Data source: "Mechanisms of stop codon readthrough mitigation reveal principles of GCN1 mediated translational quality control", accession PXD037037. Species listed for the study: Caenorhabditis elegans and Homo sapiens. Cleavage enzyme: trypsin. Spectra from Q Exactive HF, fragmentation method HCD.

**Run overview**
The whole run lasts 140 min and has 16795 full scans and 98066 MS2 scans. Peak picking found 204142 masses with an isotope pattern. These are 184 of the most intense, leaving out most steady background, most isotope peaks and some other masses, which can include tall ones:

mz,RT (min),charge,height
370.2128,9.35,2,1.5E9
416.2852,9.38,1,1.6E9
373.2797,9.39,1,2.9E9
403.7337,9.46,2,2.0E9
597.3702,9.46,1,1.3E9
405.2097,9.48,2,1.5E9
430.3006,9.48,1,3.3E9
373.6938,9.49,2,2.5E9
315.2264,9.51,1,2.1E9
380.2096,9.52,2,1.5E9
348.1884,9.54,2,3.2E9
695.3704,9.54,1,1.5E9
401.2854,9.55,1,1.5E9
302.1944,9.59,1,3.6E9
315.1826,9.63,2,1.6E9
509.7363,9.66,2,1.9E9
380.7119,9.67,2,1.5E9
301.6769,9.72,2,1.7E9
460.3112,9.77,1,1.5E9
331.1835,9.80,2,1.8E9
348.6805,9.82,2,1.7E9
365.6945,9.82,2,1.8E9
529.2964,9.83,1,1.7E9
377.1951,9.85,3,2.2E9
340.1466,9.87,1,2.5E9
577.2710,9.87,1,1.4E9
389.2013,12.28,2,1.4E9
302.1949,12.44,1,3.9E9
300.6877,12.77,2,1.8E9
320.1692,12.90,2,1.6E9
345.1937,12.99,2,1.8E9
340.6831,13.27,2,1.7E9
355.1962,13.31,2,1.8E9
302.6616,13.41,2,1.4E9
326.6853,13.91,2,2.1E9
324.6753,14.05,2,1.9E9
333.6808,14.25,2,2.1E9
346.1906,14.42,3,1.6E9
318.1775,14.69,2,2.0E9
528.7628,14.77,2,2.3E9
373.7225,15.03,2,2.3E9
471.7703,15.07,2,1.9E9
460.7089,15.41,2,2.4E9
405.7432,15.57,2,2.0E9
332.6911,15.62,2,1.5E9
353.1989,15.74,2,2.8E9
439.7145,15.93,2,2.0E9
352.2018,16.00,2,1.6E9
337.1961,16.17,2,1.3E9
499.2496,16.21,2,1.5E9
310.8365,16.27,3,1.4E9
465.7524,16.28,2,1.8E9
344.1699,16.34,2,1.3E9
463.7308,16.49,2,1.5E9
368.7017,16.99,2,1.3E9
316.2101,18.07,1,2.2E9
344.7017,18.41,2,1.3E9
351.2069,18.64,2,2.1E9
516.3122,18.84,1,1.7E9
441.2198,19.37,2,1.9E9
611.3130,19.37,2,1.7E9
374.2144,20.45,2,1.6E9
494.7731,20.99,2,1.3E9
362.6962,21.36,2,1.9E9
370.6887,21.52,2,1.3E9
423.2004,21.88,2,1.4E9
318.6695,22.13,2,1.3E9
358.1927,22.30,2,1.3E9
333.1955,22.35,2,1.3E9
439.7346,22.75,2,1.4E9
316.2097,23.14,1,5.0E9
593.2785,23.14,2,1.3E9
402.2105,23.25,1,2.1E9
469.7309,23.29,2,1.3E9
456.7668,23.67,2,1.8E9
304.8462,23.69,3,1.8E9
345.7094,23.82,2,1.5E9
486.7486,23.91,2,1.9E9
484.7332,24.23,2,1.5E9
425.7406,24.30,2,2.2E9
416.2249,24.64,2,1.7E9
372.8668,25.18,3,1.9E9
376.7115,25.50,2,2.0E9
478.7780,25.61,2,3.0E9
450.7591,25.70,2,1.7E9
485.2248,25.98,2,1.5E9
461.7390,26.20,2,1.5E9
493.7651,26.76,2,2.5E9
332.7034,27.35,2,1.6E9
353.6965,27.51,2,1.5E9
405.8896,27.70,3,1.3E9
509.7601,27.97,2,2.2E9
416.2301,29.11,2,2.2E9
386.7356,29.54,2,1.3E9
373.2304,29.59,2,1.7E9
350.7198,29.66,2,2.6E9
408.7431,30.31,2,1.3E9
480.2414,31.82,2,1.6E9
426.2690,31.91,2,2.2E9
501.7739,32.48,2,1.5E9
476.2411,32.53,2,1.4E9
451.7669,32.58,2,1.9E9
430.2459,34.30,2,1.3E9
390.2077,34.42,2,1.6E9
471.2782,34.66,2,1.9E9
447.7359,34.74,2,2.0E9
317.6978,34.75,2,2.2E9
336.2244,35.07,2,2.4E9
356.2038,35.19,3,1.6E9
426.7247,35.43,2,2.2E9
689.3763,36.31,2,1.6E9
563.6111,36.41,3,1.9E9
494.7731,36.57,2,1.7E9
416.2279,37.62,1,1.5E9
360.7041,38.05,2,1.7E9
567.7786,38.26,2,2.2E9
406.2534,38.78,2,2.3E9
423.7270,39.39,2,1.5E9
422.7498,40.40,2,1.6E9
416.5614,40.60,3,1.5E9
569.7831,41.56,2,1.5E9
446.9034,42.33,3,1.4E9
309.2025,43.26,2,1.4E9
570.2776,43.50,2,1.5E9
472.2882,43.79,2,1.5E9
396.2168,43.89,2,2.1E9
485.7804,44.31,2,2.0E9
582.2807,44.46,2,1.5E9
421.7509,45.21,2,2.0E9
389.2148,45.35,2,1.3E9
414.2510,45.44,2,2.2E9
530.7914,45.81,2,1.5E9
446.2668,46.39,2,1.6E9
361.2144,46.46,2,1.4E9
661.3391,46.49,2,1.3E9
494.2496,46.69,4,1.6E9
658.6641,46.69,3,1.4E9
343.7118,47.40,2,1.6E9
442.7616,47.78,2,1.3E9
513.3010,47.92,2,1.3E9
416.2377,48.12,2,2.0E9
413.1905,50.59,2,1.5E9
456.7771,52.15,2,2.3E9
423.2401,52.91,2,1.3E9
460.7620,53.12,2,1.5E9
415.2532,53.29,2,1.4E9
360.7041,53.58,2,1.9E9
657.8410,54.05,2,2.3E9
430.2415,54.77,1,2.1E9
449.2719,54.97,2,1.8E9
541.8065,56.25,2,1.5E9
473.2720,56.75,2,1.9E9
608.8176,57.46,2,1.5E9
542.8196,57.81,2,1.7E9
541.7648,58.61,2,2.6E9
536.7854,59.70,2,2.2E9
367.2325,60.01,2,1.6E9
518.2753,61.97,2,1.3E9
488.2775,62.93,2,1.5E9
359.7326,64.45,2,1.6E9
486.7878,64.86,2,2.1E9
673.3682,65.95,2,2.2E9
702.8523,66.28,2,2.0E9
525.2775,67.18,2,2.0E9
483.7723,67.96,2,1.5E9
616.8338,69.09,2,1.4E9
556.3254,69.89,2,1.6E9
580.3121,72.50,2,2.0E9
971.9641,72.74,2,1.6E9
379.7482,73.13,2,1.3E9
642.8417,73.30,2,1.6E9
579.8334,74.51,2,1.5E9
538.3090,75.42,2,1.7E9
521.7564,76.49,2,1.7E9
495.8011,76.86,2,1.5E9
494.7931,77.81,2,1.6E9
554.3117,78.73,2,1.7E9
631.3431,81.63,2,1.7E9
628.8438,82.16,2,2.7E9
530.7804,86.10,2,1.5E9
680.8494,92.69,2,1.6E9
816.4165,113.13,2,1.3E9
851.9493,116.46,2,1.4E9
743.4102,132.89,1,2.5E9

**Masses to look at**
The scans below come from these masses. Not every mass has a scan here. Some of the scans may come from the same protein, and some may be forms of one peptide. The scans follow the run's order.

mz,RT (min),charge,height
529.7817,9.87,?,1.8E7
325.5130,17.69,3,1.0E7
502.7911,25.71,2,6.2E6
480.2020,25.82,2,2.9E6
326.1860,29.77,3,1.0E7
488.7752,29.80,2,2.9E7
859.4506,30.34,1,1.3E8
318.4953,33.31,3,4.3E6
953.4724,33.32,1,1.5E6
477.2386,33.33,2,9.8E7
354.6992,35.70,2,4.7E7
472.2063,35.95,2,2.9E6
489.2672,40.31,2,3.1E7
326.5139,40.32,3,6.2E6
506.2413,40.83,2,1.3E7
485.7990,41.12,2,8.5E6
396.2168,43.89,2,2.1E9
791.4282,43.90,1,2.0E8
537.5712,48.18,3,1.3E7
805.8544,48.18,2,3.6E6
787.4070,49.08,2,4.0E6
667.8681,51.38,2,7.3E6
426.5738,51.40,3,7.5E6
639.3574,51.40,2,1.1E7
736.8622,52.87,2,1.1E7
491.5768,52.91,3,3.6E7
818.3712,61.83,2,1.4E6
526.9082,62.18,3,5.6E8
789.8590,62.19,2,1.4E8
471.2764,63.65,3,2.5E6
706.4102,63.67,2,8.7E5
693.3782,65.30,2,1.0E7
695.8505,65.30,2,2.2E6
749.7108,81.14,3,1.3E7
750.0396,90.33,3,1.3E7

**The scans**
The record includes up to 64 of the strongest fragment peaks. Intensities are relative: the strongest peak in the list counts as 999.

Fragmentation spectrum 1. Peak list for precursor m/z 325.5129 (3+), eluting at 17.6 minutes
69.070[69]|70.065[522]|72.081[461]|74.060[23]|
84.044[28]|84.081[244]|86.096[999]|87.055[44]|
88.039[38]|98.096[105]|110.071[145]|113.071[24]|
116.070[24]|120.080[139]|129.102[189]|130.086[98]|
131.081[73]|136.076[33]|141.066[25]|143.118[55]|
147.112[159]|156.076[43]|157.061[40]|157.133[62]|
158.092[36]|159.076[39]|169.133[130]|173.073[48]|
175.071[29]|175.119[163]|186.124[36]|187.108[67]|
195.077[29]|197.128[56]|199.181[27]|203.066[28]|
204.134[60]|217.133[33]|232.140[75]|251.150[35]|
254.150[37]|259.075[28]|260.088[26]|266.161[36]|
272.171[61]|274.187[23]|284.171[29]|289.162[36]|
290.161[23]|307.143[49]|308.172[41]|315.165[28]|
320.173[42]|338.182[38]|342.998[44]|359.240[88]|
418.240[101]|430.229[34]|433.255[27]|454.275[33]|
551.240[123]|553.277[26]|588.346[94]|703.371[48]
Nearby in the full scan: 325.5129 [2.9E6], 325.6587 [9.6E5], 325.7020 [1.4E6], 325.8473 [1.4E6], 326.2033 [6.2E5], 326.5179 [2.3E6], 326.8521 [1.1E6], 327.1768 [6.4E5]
Peptide call: IASDGLK(cm)GR, probability 0.75 or none of these, probability 0.25
Source protein: Small ribosomal subunit protein eS1 (RPS3A, P61247, Homo sapiens), if the peptide is right
Peaks accounted for:
mz,ion
175.119,y(1)
232.140,y(2)
418.240,y(3)
588.346,y(5)
703.371,y(6)
158.092,y(1)-NH3
254.150,b(3)-H2O
157.133,a(2)
260.088,int SDG
86.096,L/I immonium
88.039,D immonium

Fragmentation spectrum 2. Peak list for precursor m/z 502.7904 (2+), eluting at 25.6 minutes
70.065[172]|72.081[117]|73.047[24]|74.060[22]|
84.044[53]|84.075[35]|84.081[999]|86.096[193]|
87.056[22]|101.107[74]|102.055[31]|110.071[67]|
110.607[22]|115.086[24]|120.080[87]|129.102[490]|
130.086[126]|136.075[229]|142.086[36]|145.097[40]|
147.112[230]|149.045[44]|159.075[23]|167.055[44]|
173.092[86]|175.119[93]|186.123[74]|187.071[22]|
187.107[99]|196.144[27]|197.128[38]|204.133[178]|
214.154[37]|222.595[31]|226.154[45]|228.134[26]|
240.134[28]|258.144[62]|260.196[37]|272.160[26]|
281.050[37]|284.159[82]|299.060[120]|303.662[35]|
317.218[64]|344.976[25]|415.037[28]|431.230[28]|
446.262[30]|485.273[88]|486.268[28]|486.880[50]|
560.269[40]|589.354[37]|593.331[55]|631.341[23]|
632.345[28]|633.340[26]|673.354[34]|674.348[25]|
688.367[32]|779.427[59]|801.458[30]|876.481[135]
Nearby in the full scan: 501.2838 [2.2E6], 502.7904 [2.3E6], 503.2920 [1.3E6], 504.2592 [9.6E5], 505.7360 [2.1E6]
Peptide call: KPK(cm)FELGK, probability 0.75 or none of these, probability 0.25
Source protein: Small ribosomal subunit protein eS1 (RPS3A, P61247, Homo sapiens), if the peptide is right
Peaks accounted for:
mz,ion
147.112,y(1)
204.133,y(2)
317.218,y(3)
446.262,y(4)
593.331,y(5)
779.427,y(6)
876.481,y(7)
226.154,b(2)
688.367,b(5)
801.458,b(6)
129.102,y(1)-H2O
130.086,y(1)-NH3
186.123,y(2)-H2O
187.107,y(2)-NH3
101.107,a(1)
431.230,int PK(cm)F
560.269,int PK(cm)FE
673.354,int PK(cm)FEL
70.065,P immonium
84.044,E-H2O immonium
84.081,K-NH3 immonium
86.096,L/I immonium
102.055,E immonium
120.080,F immonium

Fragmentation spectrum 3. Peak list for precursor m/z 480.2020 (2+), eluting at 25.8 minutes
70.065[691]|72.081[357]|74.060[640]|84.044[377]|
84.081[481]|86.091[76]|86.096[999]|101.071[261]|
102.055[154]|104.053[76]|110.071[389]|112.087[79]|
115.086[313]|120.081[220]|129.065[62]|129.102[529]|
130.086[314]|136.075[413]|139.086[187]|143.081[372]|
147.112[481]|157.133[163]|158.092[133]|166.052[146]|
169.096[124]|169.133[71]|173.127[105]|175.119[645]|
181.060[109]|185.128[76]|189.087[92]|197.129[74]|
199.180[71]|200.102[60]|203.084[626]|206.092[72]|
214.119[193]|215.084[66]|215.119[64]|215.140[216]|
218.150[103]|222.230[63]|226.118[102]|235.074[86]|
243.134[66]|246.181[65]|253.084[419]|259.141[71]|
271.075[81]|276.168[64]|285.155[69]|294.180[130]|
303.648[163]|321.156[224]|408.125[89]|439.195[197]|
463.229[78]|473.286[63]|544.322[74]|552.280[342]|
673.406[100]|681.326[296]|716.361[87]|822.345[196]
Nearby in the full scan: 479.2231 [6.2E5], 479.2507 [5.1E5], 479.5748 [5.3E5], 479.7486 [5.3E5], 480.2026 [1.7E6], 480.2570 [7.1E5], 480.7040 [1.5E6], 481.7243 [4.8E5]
Peptide call: M(ox)MEIM(diox)TR, probability 0.70 or MM(ox)EIM(diox)TR, probability 0.20
The fragments leave the site open.
Source protein: Small ribosomal subunit protein eS1 (RPS3A, P61247, Homo sapiens)
Peaks accounted for (best match):
mz,ion
175.119,y(1)
276.168,y(2)
439.195,y(3)
552.280,y(4)
681.326,y(5)
408.125,b(3)
158.092,y(1)-NH3
259.141,y(2)-NH3
215.084,b(2)-CH4SO
74.060,T immonium
84.044,E-H2O immonium
86.096,L/I immonium
102.055,E immonium
104.053,M immonium
112.087,R-NH3 immonium

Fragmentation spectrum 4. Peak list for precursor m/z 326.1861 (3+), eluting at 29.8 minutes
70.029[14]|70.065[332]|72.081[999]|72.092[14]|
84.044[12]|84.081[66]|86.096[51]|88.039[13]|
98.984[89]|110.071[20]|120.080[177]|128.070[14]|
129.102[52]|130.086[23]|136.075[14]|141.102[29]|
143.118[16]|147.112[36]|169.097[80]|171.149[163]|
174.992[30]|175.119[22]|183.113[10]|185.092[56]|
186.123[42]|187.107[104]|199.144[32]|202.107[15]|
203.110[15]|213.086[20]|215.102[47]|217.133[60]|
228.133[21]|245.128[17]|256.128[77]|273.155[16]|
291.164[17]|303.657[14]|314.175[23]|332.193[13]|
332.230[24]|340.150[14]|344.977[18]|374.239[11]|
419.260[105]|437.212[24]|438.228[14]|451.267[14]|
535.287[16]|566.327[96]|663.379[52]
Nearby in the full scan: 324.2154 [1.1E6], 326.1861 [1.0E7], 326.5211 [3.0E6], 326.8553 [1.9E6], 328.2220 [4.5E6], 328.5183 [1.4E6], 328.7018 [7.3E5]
Peptide call: VVDPFSK(cam)K, probability 0.90
Source protein: Small ribosomal subunit protein eS1 (RPS3A, P61247, Homo sapiens)
Peaks accounted for:
mz,ion
147.112,y(1)
332.230,y(2)
419.260,y(3)
566.327,y(4)
663.379,y(5)
332.193,y(5)++
199.144,b(2)
314.175,b(3)
129.102,y(1)-H2O
130.086,y(1)-NH3
171.149,a(2)
185.092,int DP-CO
187.107,int VD-CO
213.086,int DP
215.102,int VD
217.133,int PF-CO
245.128,int PF
273.155,int SK(cam)
70.065,P immonium
72.081,V immonium
84.081,K-NH3 immonium
88.039,D immonium
120.080,F immonium

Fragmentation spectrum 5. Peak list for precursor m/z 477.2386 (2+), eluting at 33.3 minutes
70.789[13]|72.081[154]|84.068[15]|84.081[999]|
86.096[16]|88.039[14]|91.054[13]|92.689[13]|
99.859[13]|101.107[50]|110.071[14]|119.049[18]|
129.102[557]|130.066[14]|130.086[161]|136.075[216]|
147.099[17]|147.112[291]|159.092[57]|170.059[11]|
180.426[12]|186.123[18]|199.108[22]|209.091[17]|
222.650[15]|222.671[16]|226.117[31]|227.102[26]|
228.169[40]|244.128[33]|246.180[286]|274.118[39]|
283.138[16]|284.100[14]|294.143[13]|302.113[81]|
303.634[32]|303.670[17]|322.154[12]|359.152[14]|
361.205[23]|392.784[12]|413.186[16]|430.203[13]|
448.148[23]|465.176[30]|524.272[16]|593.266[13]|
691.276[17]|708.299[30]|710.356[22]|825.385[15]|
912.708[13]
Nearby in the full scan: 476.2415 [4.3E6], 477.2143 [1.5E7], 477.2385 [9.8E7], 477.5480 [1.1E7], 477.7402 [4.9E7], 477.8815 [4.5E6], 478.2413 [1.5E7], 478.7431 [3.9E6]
Peptide call: KDWYDVK, probability 0.99
Source protein: Small ribosomal subunit protein eS1 (RPS3A, P61247, Homo sapiens)
Peaks accounted for:
mz,ion
147.112,y(1)
246.180,y(2)
361.205,y(3)
524.272,y(4)
710.356,y(5)
825.385,y(6)
413.186,y(6)++
244.128,b(2)
430.203,b(3)
593.266,b(4)
708.299,b(5)
129.102,y(1)-H2O
130.086,y(1)-NH3
228.169,y(2)-H2O
226.117,b(2)-H2O
227.102,b(2)-NH3
691.276,b(5)-NH3
101.107,a(1)
274.118,int DW-CO
302.113,int DW
465.176,int DWY
72.081,V immonium
84.081,K-NH3 immonium
88.039,D immonium
136.075,Y immonium
159.092,W immonium

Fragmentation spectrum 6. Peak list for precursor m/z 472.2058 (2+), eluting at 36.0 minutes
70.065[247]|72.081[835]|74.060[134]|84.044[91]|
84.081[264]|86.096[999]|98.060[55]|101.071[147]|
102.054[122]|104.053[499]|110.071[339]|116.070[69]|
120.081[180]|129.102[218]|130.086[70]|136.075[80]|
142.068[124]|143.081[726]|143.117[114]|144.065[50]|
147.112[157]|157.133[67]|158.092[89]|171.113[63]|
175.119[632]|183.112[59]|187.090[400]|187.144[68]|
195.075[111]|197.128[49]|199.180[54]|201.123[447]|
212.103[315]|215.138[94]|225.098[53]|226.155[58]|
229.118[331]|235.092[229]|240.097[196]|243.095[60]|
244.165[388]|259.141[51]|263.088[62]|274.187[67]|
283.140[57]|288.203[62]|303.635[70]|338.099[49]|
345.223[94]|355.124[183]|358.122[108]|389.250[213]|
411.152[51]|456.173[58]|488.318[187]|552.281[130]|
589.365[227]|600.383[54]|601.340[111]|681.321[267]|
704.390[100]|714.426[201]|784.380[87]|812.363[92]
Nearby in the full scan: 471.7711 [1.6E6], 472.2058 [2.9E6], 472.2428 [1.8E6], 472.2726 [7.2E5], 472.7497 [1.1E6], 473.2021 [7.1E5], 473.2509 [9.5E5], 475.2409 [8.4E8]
Peptide call: MMEIM(diox)TR, probability 0.70 or none of these, probability 0.30
Source protein: Small ribosomal subunit protein eS1 (RPS3A, P61247, Homo sapiens), if the peptide is right
Peaks accounted for:
mz,ion
175.119,y(1)
552.281,y(4)
681.321,y(5)
812.363,y(6)
263.088,b(2)
158.092,y(1)-NH3
259.141,y(2)-NH3
235.092,a(2)
74.060,T immonium
84.044,E-H2O immonium
86.096,L/I immonium
102.054,E immonium
104.053,M immonium

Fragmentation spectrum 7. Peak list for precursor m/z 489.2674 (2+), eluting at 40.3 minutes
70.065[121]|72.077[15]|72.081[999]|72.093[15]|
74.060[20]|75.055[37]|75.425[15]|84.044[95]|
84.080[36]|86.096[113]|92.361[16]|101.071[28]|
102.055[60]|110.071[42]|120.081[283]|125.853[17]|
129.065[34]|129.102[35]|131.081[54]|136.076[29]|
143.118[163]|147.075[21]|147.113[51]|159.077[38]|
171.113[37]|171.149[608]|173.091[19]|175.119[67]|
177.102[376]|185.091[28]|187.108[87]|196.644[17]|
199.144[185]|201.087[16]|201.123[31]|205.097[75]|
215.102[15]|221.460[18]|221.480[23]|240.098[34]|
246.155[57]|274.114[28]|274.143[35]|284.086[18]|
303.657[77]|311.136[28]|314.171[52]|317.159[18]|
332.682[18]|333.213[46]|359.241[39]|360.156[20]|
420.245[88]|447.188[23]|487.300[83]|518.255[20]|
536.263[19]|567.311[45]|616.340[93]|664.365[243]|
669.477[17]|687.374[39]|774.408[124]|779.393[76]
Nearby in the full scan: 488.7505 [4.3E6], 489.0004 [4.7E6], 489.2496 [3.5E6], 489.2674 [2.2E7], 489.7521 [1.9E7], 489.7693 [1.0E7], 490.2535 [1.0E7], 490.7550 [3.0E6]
Compared with scan 4, the neutral mass is about 0.98 Da heavier. Shared peaks include scan 4's b(2), b(3) and y(1). Shifted by that mass: that scan's y(2) to 333.213, y(3) to 420.245, y(4) to 567.311, y(5) to 664.365.
Peptide call: VVDPFSK(cm)K, probability 0.75 or none of these, probability 0.25
Source protein: Small ribosomal subunit protein eS1 (RPS3A, P61247, Homo sapiens), if the peptide is right
Peaks accounted for:
mz,ion
147.113,y(1)
333.213,y(2)
420.245,y(3)
567.311,y(4)
664.365,y(5)
779.393,y(6)
199.144,b(2)
314.171,b(3)
129.102,y(1)-H2O
171.149,a(2)
187.108,int VD-CO
215.102,int VD
360.156,int DPF
447.188,int DPFS
70.065,P immonium
72.081,V immonium
84.080,K-NH3 immonium
120.081,F immonium

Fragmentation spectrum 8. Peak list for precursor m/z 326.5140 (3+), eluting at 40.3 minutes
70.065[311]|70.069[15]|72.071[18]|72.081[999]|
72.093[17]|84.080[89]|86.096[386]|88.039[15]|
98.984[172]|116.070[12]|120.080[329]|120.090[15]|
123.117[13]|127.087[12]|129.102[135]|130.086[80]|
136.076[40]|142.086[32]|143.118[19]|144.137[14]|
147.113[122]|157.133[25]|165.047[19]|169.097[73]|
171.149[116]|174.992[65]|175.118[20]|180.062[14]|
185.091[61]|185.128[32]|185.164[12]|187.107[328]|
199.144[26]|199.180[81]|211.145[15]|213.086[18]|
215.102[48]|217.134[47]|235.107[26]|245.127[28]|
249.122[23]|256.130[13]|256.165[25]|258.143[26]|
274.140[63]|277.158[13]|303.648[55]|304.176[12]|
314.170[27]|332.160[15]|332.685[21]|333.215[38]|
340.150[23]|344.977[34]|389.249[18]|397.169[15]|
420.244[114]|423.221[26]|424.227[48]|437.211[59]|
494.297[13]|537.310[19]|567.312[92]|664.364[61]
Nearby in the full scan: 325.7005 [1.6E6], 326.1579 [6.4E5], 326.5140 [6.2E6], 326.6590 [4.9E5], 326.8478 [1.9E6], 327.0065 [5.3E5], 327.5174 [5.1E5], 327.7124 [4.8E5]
Against scan 4, this peptide measures about 0.98 Da heavier. Shared peaks include that scan's b(2), b(3) and y(1). Shifted by that mass, divided by the ion's charge: scan 4's y(2) to 333.215, y(3) to 420.244, y(4) to 567.312, y(5) to 664.364, y(5)++ to 332.685.
Peptide call: VVDPFSK(cm)K, probability 0.75 or none of these, probability 0.25
Source protein: Small ribosomal subunit protein eS1 (RPS3A, P61247, Homo sapiens), if the peptide is right
Peaks accounted for:
mz,ion
147.113,y(1)
333.215,y(2)
420.244,y(3)
567.312,y(4)
664.364,y(5)
332.685,y(5)++
199.144,b(2)
314.170,b(3)
129.102,y(1)-H2O
130.086,y(1)-NH3
171.149,a(2)
185.091,int DP-CO
187.107,int VD-CO
213.086,int DP
215.102,int VD
217.134,int PF-CO
235.107,int FS
245.127,int PF
256.130,int SK(cm)-H2O
274.140,int SK(cm)
332.160,int PFS
70.065,P immonium
72.081,V immonium
84.080,K-NH3 immonium
88.039,D immonium
120.080,F immonium

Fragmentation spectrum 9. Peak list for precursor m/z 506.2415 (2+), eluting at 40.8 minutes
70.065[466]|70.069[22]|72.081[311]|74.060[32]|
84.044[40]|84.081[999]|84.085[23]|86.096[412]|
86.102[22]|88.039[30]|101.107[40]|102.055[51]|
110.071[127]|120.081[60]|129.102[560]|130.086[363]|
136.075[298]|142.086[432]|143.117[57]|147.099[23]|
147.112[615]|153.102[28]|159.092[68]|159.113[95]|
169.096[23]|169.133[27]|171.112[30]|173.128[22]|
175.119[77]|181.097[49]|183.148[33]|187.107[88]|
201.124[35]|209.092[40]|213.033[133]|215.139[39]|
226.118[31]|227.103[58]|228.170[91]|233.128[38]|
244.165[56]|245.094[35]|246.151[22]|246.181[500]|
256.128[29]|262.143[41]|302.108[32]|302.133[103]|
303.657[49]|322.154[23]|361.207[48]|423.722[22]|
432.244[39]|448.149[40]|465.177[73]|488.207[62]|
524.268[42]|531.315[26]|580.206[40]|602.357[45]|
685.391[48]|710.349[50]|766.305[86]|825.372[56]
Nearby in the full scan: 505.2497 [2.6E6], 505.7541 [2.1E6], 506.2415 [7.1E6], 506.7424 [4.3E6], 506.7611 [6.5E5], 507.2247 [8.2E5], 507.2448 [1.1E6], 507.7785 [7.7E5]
Relative to scan 5, the neutral mass is about 58.01 Da heavier. Shared peaks include that scan's y(1), y(2), y(3), y(4), y(5) and y(6). Moved by the same mass: that scan's b(2) to 302.133, b(3) to 488.207, b(5) to 766.305.
Peptide call: K(cm)DWYDVK, probability 0.75 or none of these, probability 0.25
Source protein: Small ribosomal subunit protein eS1 (RPS3A, P61247, Homo sapiens), if the peptide is right
Peaks accounted for:
mz,ion
147.112,y(1)
246.181,y(2)
361.207,y(3)
524.268,y(4)
710.349,y(5)
825.372,y(6)
302.133,b(2)
488.207,b(3)
766.305,b(5)
129.102,y(1)-H2O
130.086,y(1)-NH3
228.170,y(2)-H2O
159.113,a(1)
465.177,int DWY
580.206,int DWYD
72.081,V immonium
84.081,K-NH3 immonium
88.039,D immonium
101.107,K immonium
136.075,Y immonium
159.092,W immonium

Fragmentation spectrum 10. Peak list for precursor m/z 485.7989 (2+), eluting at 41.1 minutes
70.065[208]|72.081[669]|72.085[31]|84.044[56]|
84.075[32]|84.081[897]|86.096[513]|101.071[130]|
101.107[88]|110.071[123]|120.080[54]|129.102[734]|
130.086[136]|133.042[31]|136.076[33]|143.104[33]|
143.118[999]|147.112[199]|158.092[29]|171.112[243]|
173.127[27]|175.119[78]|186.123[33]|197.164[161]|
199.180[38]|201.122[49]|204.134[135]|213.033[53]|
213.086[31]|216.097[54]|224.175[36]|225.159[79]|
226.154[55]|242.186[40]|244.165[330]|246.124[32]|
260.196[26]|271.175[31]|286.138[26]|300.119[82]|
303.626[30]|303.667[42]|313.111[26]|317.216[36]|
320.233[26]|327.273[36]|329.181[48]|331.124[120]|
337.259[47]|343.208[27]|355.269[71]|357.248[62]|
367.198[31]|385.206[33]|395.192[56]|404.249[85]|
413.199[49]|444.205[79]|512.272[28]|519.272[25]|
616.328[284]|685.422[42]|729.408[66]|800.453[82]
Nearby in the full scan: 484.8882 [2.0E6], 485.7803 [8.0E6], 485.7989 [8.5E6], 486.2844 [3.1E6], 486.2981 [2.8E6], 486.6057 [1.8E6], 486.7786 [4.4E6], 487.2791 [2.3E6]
Peptide call: KLIPDSIGK, probability 0.99
Source protein: Small ribosomal subunit protein eS1 (RPS3A, P61247, Homo sapiens) (or a close relative)
Peaks accounted for:
mz,ion
147.112,y(1)
204.134,y(2)
317.216,y(3)
404.249,y(4)
519.272,y(5)
616.328,y(6)
729.408,y(7)
242.186,b(2)
355.269,b(3)
129.102,y(1)-H2O
130.086,y(1)-NH3
186.123,y(2)-H2O
224.175,b(2)-H2O
225.159,b(2)-NH3
337.259,b(3)-H2O
101.107,a(1)
327.273,a(3)
300.119,int PDS
413.199,int IPDS
70.065,P immonium
84.081,K-NH3 immonium
86.096,L/I immonium

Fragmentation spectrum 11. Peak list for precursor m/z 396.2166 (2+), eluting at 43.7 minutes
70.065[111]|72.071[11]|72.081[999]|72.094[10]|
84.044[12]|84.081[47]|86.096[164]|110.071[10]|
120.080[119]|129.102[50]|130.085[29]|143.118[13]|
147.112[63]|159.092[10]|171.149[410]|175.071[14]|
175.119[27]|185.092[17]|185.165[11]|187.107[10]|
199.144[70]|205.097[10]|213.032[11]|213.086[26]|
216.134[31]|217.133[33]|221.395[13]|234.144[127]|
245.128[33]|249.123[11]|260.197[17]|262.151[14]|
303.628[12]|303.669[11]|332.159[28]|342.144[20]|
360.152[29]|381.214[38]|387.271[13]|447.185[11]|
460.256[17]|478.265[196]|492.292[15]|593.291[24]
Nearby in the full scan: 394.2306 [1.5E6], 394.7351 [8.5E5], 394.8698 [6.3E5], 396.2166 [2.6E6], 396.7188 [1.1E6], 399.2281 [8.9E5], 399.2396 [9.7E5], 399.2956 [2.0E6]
Relative to scan 4, this peptide measures about 185.12 Da lighter. Recurring here: that scan's b(2) and y(1). Moved by the same mass: that scan's y(3) to 234.144 (y(2) here), y(4) to 381.214 (y(3) here), y(5) to 478.265 (y(4) here).
Peptide call: VVDPFSK, probability 0.99
Source protein: Small ribosomal subunit protein eS1 (RPS3A, P61247, Homo sapiens)
Peaks accounted for:
mz,ion
147.112,y(1)
234.144,y(2)
381.214,y(3)
478.265,y(4)
593.291,y(5)
199.144,b(2)
129.102,y(1)-H2O
130.085,y(1)-NH3
216.134,y(2)-H2O
460.256,y(4)-H2O
171.149,a(2)
185.092,int DP-CO
213.086,int DP
217.133,int PF-CO
245.128,int PF
332.159,int PFS
360.152,int DPF
447.185,int DPFS
70.065,P immonium
72.081,V immonium
84.081,K-NH3 immonium
120.080,F immonium

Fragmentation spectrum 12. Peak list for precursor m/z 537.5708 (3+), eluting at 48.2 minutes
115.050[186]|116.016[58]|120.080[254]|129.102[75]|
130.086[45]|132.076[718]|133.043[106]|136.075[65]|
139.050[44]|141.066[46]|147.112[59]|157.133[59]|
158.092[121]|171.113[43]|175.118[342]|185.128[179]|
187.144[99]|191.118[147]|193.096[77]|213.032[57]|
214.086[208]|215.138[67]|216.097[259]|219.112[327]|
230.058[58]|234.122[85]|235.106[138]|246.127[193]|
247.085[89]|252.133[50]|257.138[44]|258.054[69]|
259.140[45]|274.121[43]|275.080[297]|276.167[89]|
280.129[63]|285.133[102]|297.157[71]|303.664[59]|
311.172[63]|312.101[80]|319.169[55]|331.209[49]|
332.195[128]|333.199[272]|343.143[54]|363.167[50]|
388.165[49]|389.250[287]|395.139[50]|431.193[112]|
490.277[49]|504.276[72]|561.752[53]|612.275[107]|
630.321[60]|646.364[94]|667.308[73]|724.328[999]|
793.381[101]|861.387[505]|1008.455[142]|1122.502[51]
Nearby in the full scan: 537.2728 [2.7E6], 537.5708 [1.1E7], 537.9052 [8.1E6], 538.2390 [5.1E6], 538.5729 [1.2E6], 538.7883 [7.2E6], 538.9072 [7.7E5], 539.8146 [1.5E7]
Peptide call: NC(cam)LTNFHGM(diox)DLTR, probability 0.90
Source protein: Small ribosomal subunit protein eS1 (RPS3A, P61247, Homo sapiens)
Peaks accounted for:
mz,ion
175.118,y(1)
276.167,y(2)
389.250,y(3)
504.276,y(4)
667.308,y(5)
724.328,y(6)
861.387,y(7)
431.193,y(7)++
1008.455,y(8)
1122.502,y(9)
561.752,y(9)++
612.275,y(10)++
275.080,b(2)
388.165,b(3)
158.092,y(1)-NH3
259.140,y(2)-NH3
258.054,b(2)-NH3
247.085,a(2)
187.144,int LT-CO
215.138,int LT
216.097,int TN
246.127,int C(cam)L-CO
257.138,int FH-CO
274.121,int C(cam)L
285.133,int FH
363.167,int TNF
120.080,F immonium
133.043,C(cam) immonium

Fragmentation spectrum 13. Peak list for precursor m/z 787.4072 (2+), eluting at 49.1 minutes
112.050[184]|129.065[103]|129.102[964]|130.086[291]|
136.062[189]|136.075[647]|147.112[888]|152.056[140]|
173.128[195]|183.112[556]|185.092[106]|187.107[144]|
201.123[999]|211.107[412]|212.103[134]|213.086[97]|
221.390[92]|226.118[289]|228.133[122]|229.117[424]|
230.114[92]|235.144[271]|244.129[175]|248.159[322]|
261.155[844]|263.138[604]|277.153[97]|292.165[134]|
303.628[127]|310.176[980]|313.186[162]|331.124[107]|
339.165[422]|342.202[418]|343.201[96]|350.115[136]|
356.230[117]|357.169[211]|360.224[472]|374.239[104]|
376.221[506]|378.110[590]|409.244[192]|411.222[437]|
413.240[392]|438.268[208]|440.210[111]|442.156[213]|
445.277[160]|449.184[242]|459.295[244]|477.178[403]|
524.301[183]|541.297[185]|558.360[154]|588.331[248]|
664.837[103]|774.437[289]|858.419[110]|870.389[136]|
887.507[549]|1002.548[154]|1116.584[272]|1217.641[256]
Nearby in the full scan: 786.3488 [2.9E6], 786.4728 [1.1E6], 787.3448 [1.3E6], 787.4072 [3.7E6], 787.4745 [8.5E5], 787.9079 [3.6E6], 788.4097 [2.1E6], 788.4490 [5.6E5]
Peptide call: EVQTNDLK(cm)EVVNK, probability 0.75 or none of these, probability 0.25
Source protein: Small ribosomal subunit protein eS1 (RPS3A, P61247, Homo sapiens), if the peptide is right
Peaks accounted for:
mz,ion
147.112,y(1)
261.155,y(2)
360.224,y(3)
459.295,y(4)
588.331,y(5)
774.437,y(6)
887.507,y(7)
1002.548,y(8)
1116.584,y(9)
1217.641,y(10)
229.117,b(2)
129.102,y(1)-H2O
130.086,y(1)-NH3
244.129,y(2)-NH3
343.201,y(3)-NH3
664.837,y(11)-NH3++
211.107,b(2)-H2O
339.165,b(3)-H2O
440.210,b(4)-H2O
201.123,a(2)
313.186,int VVN
331.124,int TND

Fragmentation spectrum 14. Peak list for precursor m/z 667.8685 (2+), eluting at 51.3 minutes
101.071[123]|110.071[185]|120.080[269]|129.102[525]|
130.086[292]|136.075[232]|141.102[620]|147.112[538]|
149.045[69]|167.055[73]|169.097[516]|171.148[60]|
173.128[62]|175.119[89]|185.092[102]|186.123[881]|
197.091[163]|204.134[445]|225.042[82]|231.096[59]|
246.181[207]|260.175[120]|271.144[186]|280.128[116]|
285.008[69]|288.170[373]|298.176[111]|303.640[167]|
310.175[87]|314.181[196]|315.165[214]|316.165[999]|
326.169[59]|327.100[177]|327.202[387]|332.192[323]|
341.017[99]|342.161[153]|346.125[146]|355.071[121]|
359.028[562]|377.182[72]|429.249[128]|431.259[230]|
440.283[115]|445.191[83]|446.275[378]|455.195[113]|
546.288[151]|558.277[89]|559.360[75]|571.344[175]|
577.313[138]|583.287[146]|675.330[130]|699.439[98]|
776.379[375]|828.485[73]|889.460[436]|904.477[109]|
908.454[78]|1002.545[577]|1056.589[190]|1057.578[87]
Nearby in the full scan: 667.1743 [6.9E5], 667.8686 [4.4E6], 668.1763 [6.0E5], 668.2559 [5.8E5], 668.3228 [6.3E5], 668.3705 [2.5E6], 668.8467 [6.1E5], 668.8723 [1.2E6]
Peptide call: FK(cam)LITEDVQGK, probability 0.50 or (cam)-FKLITEDVQGK, probability 0.25 or none of these, probability 0.25
The fragments leave the site open.
Source protein: Small ribosomal subunit protein eS1 (RPS3A, P61247, Homo sapiens), if the peptide is right
Peaks accounted for (best match):
mz,ion
147.112,y(1)
204.134,y(2)
332.192,y(3)
431.259,y(4)
546.288,y(5)
675.330,y(6)
776.379,y(7)
889.460,y(8)
1002.545,y(9)
446.275,b(3)
559.360,b(4)
904.477,b(7)
129.102,y(1)-H2O
130.086,y(1)-NH3
186.123,y(2)-H2O
314.181,y(3)-H2O
315.165,y(3)-NH3
316.165,b(2)-NH3
429.249,b(3)-NH3
346.125,int TED
445.191,int TEDV
101.071,Q immonium
120.080,F immonium

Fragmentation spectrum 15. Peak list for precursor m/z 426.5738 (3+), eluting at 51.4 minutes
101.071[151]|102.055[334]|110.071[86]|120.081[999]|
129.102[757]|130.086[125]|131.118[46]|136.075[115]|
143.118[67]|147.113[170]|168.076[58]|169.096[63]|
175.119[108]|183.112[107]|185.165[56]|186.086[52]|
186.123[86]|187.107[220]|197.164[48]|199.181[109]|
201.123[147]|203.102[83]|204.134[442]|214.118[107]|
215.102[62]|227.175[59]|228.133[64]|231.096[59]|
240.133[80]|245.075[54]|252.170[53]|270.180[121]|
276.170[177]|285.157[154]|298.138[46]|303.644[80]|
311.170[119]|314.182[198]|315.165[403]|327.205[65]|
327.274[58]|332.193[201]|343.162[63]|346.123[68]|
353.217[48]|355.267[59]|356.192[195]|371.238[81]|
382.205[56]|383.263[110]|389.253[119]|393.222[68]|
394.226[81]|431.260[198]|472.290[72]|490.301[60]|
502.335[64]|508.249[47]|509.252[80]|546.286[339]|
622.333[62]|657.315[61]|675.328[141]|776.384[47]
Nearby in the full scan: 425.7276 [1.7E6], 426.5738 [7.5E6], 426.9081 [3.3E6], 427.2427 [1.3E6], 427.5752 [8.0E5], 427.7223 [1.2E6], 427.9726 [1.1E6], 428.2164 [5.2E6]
Peptide call: FKLITEDVQGK, probability 0.99
Source protein: Small ribosomal subunit protein eS1 (RPS3A, P61247, Homo sapiens)
Peaks accounted for:
mz,ion
147.113,y(1)
204.134,y(2)
332.193,y(3)
431.260,y(4)
546.286,y(5)
675.328,y(6)
776.384,y(7)
276.170,b(2)
389.253,b(3)
502.335,b(4)
129.102,y(1)-H2O
130.086,y(1)-NH3
187.107,y(2)-NH3
314.182,y(3)-H2O
315.165,y(3)-NH3
657.315,y(6)-H2O
371.238,b(3)-H2O
186.123,b(3)-H2O++
186.086,int QG
199.181,int LI-CO
203.102,int TE-CO
215.102,int DV
227.175,int LI
228.133,int VQ
231.096,int TE
245.075,int ED
285.157,int VQG
343.162,int DVQ
346.123,int TED
355.267,int KLI
101.071,Q immonium
102.055,E immonium
120.081,F immonium

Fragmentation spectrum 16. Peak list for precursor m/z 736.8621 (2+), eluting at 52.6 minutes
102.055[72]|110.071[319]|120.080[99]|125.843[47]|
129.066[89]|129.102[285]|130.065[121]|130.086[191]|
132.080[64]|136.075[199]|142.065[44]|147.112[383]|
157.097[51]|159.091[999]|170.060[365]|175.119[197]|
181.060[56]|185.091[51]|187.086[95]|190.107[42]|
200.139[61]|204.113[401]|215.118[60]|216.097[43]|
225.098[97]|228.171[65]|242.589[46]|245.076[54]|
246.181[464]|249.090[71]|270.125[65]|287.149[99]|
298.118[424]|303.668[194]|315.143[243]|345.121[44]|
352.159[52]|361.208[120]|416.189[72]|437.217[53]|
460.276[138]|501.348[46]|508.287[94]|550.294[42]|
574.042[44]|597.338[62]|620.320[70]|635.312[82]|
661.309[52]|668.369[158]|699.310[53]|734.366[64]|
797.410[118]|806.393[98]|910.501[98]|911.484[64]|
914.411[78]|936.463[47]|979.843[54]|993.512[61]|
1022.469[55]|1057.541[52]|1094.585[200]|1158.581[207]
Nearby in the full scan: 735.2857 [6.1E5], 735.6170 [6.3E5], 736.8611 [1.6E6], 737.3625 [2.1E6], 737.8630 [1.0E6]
Peptide call: WQTM(ox)IEAHVDVK, probability 0.99
Source protein: Small ribosomal subunit protein eS1 (RPS3A, P61247, Homo sapiens)
Peaks accounted for:
mz,ion
147.112,y(1)
246.181,y(2)
361.208,y(3)
460.276,y(4)
597.338,y(5)
668.369,y(6)
797.410,y(7)
910.501,y(8)
1057.541,y(9)
1158.581,y(10)
315.143,b(2)
416.189,b(3)
129.102,y(1)-H2O
130.086,y(1)-NH3
228.171,y(2)-H2O
1094.585,y(10)-CH4SO
635.312,y(11)-NH3++
298.118,b(2)-NH3
287.149,a(2)
249.090,int TM(ox)
352.159,int HVD
102.055,E immonium
110.071,H immonium
159.091,W immonium

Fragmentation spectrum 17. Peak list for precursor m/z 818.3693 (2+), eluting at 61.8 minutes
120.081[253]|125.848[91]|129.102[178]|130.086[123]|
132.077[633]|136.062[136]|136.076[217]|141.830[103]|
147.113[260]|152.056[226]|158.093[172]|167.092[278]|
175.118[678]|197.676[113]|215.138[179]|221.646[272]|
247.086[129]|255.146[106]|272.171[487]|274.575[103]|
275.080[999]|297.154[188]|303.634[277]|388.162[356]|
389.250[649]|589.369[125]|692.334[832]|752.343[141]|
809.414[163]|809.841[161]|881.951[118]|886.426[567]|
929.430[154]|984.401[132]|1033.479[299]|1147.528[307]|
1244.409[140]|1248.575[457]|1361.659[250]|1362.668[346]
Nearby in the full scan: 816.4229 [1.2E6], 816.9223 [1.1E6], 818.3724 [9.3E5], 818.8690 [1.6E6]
Against scan 12, the neutral mass is about 25.03 Da heavier. Shared peaks include that scan's b(2), b(3), y(1) and y(3). Moved by the same mass: that scan's y(5) to 692.334 (y(6) here), y(8) to 1033.479, y(9) to 1147.528.
Peptide call: NC(cam)LTNFH(cam)GMDLTR, probability 0.75 or none of these, probability 0.25
Source protein: Small ribosomal subunit protein eS1 (RPS3A, P61247, Homo sapiens), if the peptide is right
Peaks accounted for:
mz,ion
175.118,y(1)
389.250,y(3)
692.334,y(6)
1033.479,y(8)
1147.528,y(9)
1248.575,y(10)
1361.659,y(11)
275.080,b(2)
388.162,b(3)
158.093,y(1)-NH3
752.343,y(12)-H2O++
984.401,b(8)-NH3
247.086,a(2)
215.138,int LT
120.081,F immonium
1362.668,y(11) isotope

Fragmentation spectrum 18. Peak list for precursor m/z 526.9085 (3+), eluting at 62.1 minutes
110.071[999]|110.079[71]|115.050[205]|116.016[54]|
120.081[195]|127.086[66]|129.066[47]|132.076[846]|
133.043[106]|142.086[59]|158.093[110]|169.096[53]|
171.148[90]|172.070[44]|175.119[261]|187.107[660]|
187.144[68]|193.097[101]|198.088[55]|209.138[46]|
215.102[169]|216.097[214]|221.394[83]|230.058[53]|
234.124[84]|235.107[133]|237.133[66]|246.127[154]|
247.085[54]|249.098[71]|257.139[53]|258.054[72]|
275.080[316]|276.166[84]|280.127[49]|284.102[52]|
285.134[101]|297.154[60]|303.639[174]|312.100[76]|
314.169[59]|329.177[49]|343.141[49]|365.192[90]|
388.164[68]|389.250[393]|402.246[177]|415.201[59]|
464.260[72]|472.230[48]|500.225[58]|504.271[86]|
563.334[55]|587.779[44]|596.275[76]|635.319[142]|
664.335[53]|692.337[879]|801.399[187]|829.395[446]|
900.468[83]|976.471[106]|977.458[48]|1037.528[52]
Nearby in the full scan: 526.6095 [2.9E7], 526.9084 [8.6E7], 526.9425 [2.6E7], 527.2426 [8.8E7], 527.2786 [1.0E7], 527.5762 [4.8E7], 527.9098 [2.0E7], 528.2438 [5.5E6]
Against scan 12, this peptide measures about 31.99 Da lighter. Shared peaks include that scan's b(2), b(3), y(1), y(2), y(3) and y(4). Shifted by that mass, divided by the ion's charge: scan 12's y(5) to 635.319, y(6) to 692.337, y(7) to 829.395, y(7)++ to 415.201, y(8) to 976.471.
Peptide call: NC(cam)LTNFHGMDLTR, probability 0.99
Source protein: Small ribosomal subunit protein eS1 (RPS3A, P61247, Homo sapiens)
Peaks accounted for:
mz,ion
175.119,y(1)
276.166,y(2)
389.250,y(3)
504.271,y(4)
635.319,y(5)
692.337,y(6)
829.395,y(7)
415.201,y(7)++
976.471,y(8)
596.275,y(10)++
275.080,b(2)
388.164,b(3)
158.093,y(1)-NH3
258.054,b(2)-NH3
247.085,a(2)
198.088,int TN-H2O
216.097,int TN
257.139,int FH-CO
285.134,int FH
500.225,int TNFH
110.071,H immonium
120.081,F immonium
133.043,C(cam) immonium
Probable co-eluting peptide: DVVVQHVHFDGLGR/3 at m/z 526.61, with b(2) 215.102, b(3) 314.169, y(4) 402.246, y(6) 664.335, y(7) 801.399, y(8) 900.468, y(9) 1037.528

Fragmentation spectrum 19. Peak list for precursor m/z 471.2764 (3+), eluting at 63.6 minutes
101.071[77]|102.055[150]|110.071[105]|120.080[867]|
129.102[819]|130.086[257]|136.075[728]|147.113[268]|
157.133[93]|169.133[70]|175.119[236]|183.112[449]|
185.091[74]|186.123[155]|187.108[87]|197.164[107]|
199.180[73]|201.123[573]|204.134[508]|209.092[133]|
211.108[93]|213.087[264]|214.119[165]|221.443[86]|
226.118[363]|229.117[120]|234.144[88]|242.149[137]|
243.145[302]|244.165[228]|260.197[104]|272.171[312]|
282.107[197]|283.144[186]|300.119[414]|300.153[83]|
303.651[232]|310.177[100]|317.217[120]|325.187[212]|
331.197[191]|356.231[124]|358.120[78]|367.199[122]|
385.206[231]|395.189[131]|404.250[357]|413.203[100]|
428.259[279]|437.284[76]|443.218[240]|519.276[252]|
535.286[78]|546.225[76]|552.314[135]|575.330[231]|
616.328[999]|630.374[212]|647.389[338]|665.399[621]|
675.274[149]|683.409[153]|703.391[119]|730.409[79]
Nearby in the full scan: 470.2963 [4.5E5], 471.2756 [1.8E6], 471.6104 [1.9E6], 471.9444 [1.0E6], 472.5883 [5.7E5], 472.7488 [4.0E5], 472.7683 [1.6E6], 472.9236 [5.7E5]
Compared with scan 10, this peptide measures about 441.22 Da heavier. Recurring here: that scan's y(1), y(2), y(3), y(4), y(5) and y(6). Shifted by that mass: that scan's b(2) to 683.409 (b(6) here).
Peptide call: EVVNKLIPDSIGK, probability 0.99
Source protein: Small ribosomal subunit protein eS1 (RPS3A, P61247, Homo sapiens)
Peaks accounted for:
mz,ion
147.113,y(1)
204.134,y(2)
317.217,y(3)
404.250,y(4)
519.276,y(5)
616.328,y(6)
428.259,y(12)+++
229.117,b(2)
683.409,b(6)
129.102,y(1)-H2O
130.086,y(1)-NH3
186.123,y(2)-H2O
187.108,y(2)-NH3
300.153,y(6)-NH3++
211.108,b(2)-H2O
310.177,b(3)-H2O
552.314,b(5)-H2O
665.399,b(6)-H2O
102.055,a(1)
201.123,a(2)
282.107,int PDS-H2O
300.119,int PDS
356.231,int NKL
413.203,int IPDS

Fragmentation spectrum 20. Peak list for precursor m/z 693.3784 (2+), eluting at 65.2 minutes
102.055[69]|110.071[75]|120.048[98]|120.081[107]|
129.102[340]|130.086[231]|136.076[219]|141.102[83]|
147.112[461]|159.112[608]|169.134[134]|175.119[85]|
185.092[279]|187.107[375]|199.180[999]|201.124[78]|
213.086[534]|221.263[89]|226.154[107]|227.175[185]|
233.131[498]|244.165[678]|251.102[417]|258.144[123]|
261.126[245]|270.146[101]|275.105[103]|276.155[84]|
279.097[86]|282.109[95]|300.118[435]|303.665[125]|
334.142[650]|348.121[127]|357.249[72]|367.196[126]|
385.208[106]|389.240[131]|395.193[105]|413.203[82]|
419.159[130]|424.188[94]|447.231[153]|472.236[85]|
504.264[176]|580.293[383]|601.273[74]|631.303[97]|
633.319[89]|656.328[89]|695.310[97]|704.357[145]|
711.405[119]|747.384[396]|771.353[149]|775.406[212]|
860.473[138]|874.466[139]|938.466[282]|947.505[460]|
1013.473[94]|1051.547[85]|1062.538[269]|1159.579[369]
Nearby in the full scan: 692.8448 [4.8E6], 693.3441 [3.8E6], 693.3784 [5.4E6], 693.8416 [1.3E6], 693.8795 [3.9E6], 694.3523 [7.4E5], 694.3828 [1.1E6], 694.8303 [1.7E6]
Peptide call: LIPDSIGK(cm)DIEK, probability 0.75 or none of these, probability 0.25
Source protein: Small ribosomal subunit protein eS1 (RPS3A, P61247, Homo sapiens) (or a close relative), if the peptide is right
Peaks accounted for:
mz,ion
147.112,y(1)
276.155,y(2)
389.240,y(3)
504.264,y(4)
747.384,y(6)
860.473,y(7)
947.505,y(8)
1062.538,y(9)
1159.579,y(10)
580.293,y(10)++
227.175,b(2)
129.102,y(1)-H2O
130.086,y(1)-NH3
258.144,y(2)-H2O
199.180,a(2)
282.109,int PDS-H2O
300.118,int PDS
413.203,int IPDS
656.328,int PDSIGK(cm)
102.055,E immonium

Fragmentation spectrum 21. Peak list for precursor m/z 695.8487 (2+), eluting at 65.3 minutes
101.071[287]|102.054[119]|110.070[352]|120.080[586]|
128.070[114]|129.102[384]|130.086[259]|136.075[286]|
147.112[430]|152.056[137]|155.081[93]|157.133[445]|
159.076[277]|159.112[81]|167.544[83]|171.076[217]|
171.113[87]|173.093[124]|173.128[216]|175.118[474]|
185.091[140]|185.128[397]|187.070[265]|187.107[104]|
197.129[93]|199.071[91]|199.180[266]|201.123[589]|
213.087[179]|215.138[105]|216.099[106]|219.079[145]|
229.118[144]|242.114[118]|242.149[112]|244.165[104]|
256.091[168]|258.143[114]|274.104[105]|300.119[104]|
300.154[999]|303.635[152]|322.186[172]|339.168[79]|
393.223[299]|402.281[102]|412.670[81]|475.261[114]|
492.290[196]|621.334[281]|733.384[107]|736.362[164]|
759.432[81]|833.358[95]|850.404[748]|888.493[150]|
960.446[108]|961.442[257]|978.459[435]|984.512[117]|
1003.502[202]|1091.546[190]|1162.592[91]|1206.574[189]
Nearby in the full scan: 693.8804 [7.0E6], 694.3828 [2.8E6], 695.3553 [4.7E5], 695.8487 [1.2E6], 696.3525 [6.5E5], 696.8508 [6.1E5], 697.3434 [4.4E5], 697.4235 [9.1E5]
Peptide call: LADLQNDEVAFR, probability 0.99
Source protein: Small ribosomal subunit protein eS1 (RPS3A, P61247, Homo sapiens)
Peaks accounted for:
mz,ion
175.118,y(1)
322.186,y(2)
393.223,y(3)
492.290,y(4)
621.334,y(5)
736.362,y(6)
850.404,y(7)
978.459,y(8)
1091.546,y(9)
1206.574,y(10)
185.128,b(2)
300.154,b(3)
475.261,y(4)-NH3
960.446,y(8)-H2O
961.442,y(8)-NH3
157.133,a(2)
159.076,int AD-CO
171.113,int VA
187.070,int AD
201.123,int DL-CO
229.118,int DL
242.149,int LQ
101.071,Q immonium
102.054,E immonium
120.080,F immonium

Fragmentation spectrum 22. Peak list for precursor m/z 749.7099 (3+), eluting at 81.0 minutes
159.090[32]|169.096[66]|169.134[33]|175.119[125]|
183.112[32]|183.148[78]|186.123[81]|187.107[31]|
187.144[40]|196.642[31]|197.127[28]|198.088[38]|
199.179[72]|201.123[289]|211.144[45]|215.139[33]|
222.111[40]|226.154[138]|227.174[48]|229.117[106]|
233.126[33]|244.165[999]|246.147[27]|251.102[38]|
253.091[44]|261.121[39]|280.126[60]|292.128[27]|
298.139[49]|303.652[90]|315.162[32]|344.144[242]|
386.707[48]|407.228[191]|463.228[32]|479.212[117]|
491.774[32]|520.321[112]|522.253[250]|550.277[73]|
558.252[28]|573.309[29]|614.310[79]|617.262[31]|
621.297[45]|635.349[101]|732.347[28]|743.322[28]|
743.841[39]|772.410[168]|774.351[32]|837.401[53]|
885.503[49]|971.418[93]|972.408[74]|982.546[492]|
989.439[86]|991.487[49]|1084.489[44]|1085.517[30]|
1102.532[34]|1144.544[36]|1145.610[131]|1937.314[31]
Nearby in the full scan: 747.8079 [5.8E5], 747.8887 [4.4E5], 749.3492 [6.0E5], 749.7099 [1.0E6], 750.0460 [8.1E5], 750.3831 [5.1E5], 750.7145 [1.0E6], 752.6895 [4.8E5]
Peptide call: DIEK(cam)AC(cam)QSIYPLHDVFVR, probability 0.70 or none of these, probability 0.30
Source protein: Small ribosomal subunit protein eS1 (RPS3A, P61247, Homo sapiens), if the peptide is right
Peaks accounted for:
mz,ion
175.119,y(1)
520.321,y(4)
635.349,y(5)
772.410,y(6)
386.707,y(6)++
885.503,y(7)
982.546,y(8)
491.774,y(8)++
1145.610,y(9)
573.309,y(9)++
229.117,b(2)
614.310,b(5)
774.351,b(6)
989.439,b(8)
1102.532,b(9)
971.418,b(8)-H2O
972.408,b(8)-NH3
1084.489,b(9)-H2O
201.123,a(2)
463.228,int PLHD

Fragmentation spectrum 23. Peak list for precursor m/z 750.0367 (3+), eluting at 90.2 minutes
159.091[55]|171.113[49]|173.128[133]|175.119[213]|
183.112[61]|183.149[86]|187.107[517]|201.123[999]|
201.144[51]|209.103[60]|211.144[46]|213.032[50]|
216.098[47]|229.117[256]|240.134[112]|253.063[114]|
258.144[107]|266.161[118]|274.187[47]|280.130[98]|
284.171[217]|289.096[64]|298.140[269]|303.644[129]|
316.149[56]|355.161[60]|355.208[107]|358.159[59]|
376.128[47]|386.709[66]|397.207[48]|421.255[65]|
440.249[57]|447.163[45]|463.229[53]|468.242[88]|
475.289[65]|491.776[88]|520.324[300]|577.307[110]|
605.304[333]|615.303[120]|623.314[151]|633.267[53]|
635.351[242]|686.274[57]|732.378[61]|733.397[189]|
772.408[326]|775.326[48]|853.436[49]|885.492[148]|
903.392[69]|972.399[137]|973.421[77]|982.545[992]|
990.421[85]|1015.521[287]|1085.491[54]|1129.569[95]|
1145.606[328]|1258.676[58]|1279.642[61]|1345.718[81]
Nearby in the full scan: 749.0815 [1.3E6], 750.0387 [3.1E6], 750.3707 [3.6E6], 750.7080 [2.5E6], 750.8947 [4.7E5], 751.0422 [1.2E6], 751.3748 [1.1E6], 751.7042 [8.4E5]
Peptide call: DIEK(cm)AC(cam)QSIYPLHDVFVR, probability 0.70 or none of these, probability 0.30
Source protein: Small ribosomal subunit protein eS1 (RPS3A, P61247, Homo sapiens), if the peptide is right
Peaks accounted for:
mz,ion
175.119,y(1)
274.187,y(2)
421.255,y(3)
520.324,y(4)
635.351,y(5)
772.408,y(6)
386.709,y(6)++
885.492,y(7)
982.545,y(8)
491.776,y(8)++
1145.606,y(9)
1345.718,y(11)
229.117,b(2)
358.159,b(3)
615.303,b(5)
775.326,b(6)
903.392,b(7)
990.421,b(8)
972.399,b(8)-H2O
1085.491,b(9)-H2O
201.123,a(2)
183.149,int PL-CO
211.144,int PL
216.098,int QS
258.144,int K(cm)A
289.096,int C(cam)Q
298.140,int EK(cm)-H2O
316.149,int EK(cm)
376.128,int C(cam)QS
447.163,int AC(cam)QS
463.229,int PLHD

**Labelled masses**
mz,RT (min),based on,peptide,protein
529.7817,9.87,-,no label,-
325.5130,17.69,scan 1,IASDGLK(cm)GR (uncertain),"RPS3A, if the peptide is right"
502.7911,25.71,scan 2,KPK(cm)FELGK (uncertain),"RPS3A, if the peptide is right"
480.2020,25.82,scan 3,M(ox)MEIM(diox)TR (site uncertain),RPS3A
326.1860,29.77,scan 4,VVDPFSK(cam)K,RPS3A
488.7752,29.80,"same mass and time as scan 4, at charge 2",VVDPFSK(cam)K,RPS3A
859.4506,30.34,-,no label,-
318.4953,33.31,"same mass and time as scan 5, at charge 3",KDWYDVK,RPS3A
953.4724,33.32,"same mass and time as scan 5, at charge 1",KDWYDVK,RPS3A
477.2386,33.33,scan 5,KDWYDVK,RPS3A
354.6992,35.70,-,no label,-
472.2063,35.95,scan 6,MMEIM(diox)TR (uncertain),"RPS3A, if the peptide is right"
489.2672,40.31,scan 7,VVDPFSK(cm)K (uncertain),"RPS3A, if the peptide is right"
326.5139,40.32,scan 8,VVDPFSK(cm)K (uncertain),"RPS3A, if the peptide is right"
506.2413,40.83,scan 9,K(cm)DWYDVK (uncertain),"RPS3A, if the peptide is right"
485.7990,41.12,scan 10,KLIPDSIGK,RPS3A (or a close relative)
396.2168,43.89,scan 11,VVDPFSK,RPS3A
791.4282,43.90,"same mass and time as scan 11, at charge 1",VVDPFSK,RPS3A
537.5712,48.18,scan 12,NC(cam)LTNFHGM(diox)DLTR,RPS3A
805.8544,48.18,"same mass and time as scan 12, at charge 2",NC(cam)LTNFHGM(diox)DLTR,RPS3A
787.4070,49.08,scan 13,EVQTNDLK(cm)EVVNK (uncertain),"RPS3A, if the peptide is right"
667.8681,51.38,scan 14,FK(cam)LITEDVQGK (uncertain),"RPS3A, if the peptide is right"
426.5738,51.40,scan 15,FKLITEDVQGK,RPS3A
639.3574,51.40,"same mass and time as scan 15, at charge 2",FKLITEDVQGK,RPS3A
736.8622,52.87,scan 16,WQTM(ox)IEAHVDVK,RPS3A
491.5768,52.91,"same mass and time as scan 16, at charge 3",WQTM(ox)IEAHVDVK,RPS3A
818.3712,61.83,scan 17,NC(cam)LTNFH(cam)GMDLTR (uncertain),"RPS3A, if the peptide is right"
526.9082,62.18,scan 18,NC(cam)LTNFHGMDLTR,RPS3A
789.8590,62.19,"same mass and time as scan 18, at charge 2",NC(cam)LTNFHGMDLTR,RPS3A
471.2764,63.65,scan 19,EVVNKLIPDSIGK,RPS3A
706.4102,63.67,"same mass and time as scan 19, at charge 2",EVVNKLIPDSIGK,RPS3A
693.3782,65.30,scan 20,LIPDSIGK(cm)DIEK (uncertain),"RPS3A (or a close relative), if the peptide is right"
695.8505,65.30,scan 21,LADLQNDEVAFR,RPS3A
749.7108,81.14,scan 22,DIEK(cam)AC(cam)QSIYPLHDVFVR (uncertain),"RPS3A, if the peptide is right"
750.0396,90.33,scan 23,DIEK(cm)AC(cam)QSIYPLHDVFVR (uncertain),"RPS3A, if the peptide is right"

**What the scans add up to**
- Scans 3, 4, 5, 10, 11, 12, 15, 16, 18, 19 and 21: 10 peptides of Small ribosomal subunit protein eS1 (RPS3A, P61247, Homo sapiens). These scans cover residues 21-34, 71-82, 84-107, 117-128, 168-174 and 183-195 of its 264 residues. 1 of the peptides could also come from a close relative. Scans 1, 2, 6, 7, 8, 9, 13, 14, 17, 20, 22 and 23 may belong here too.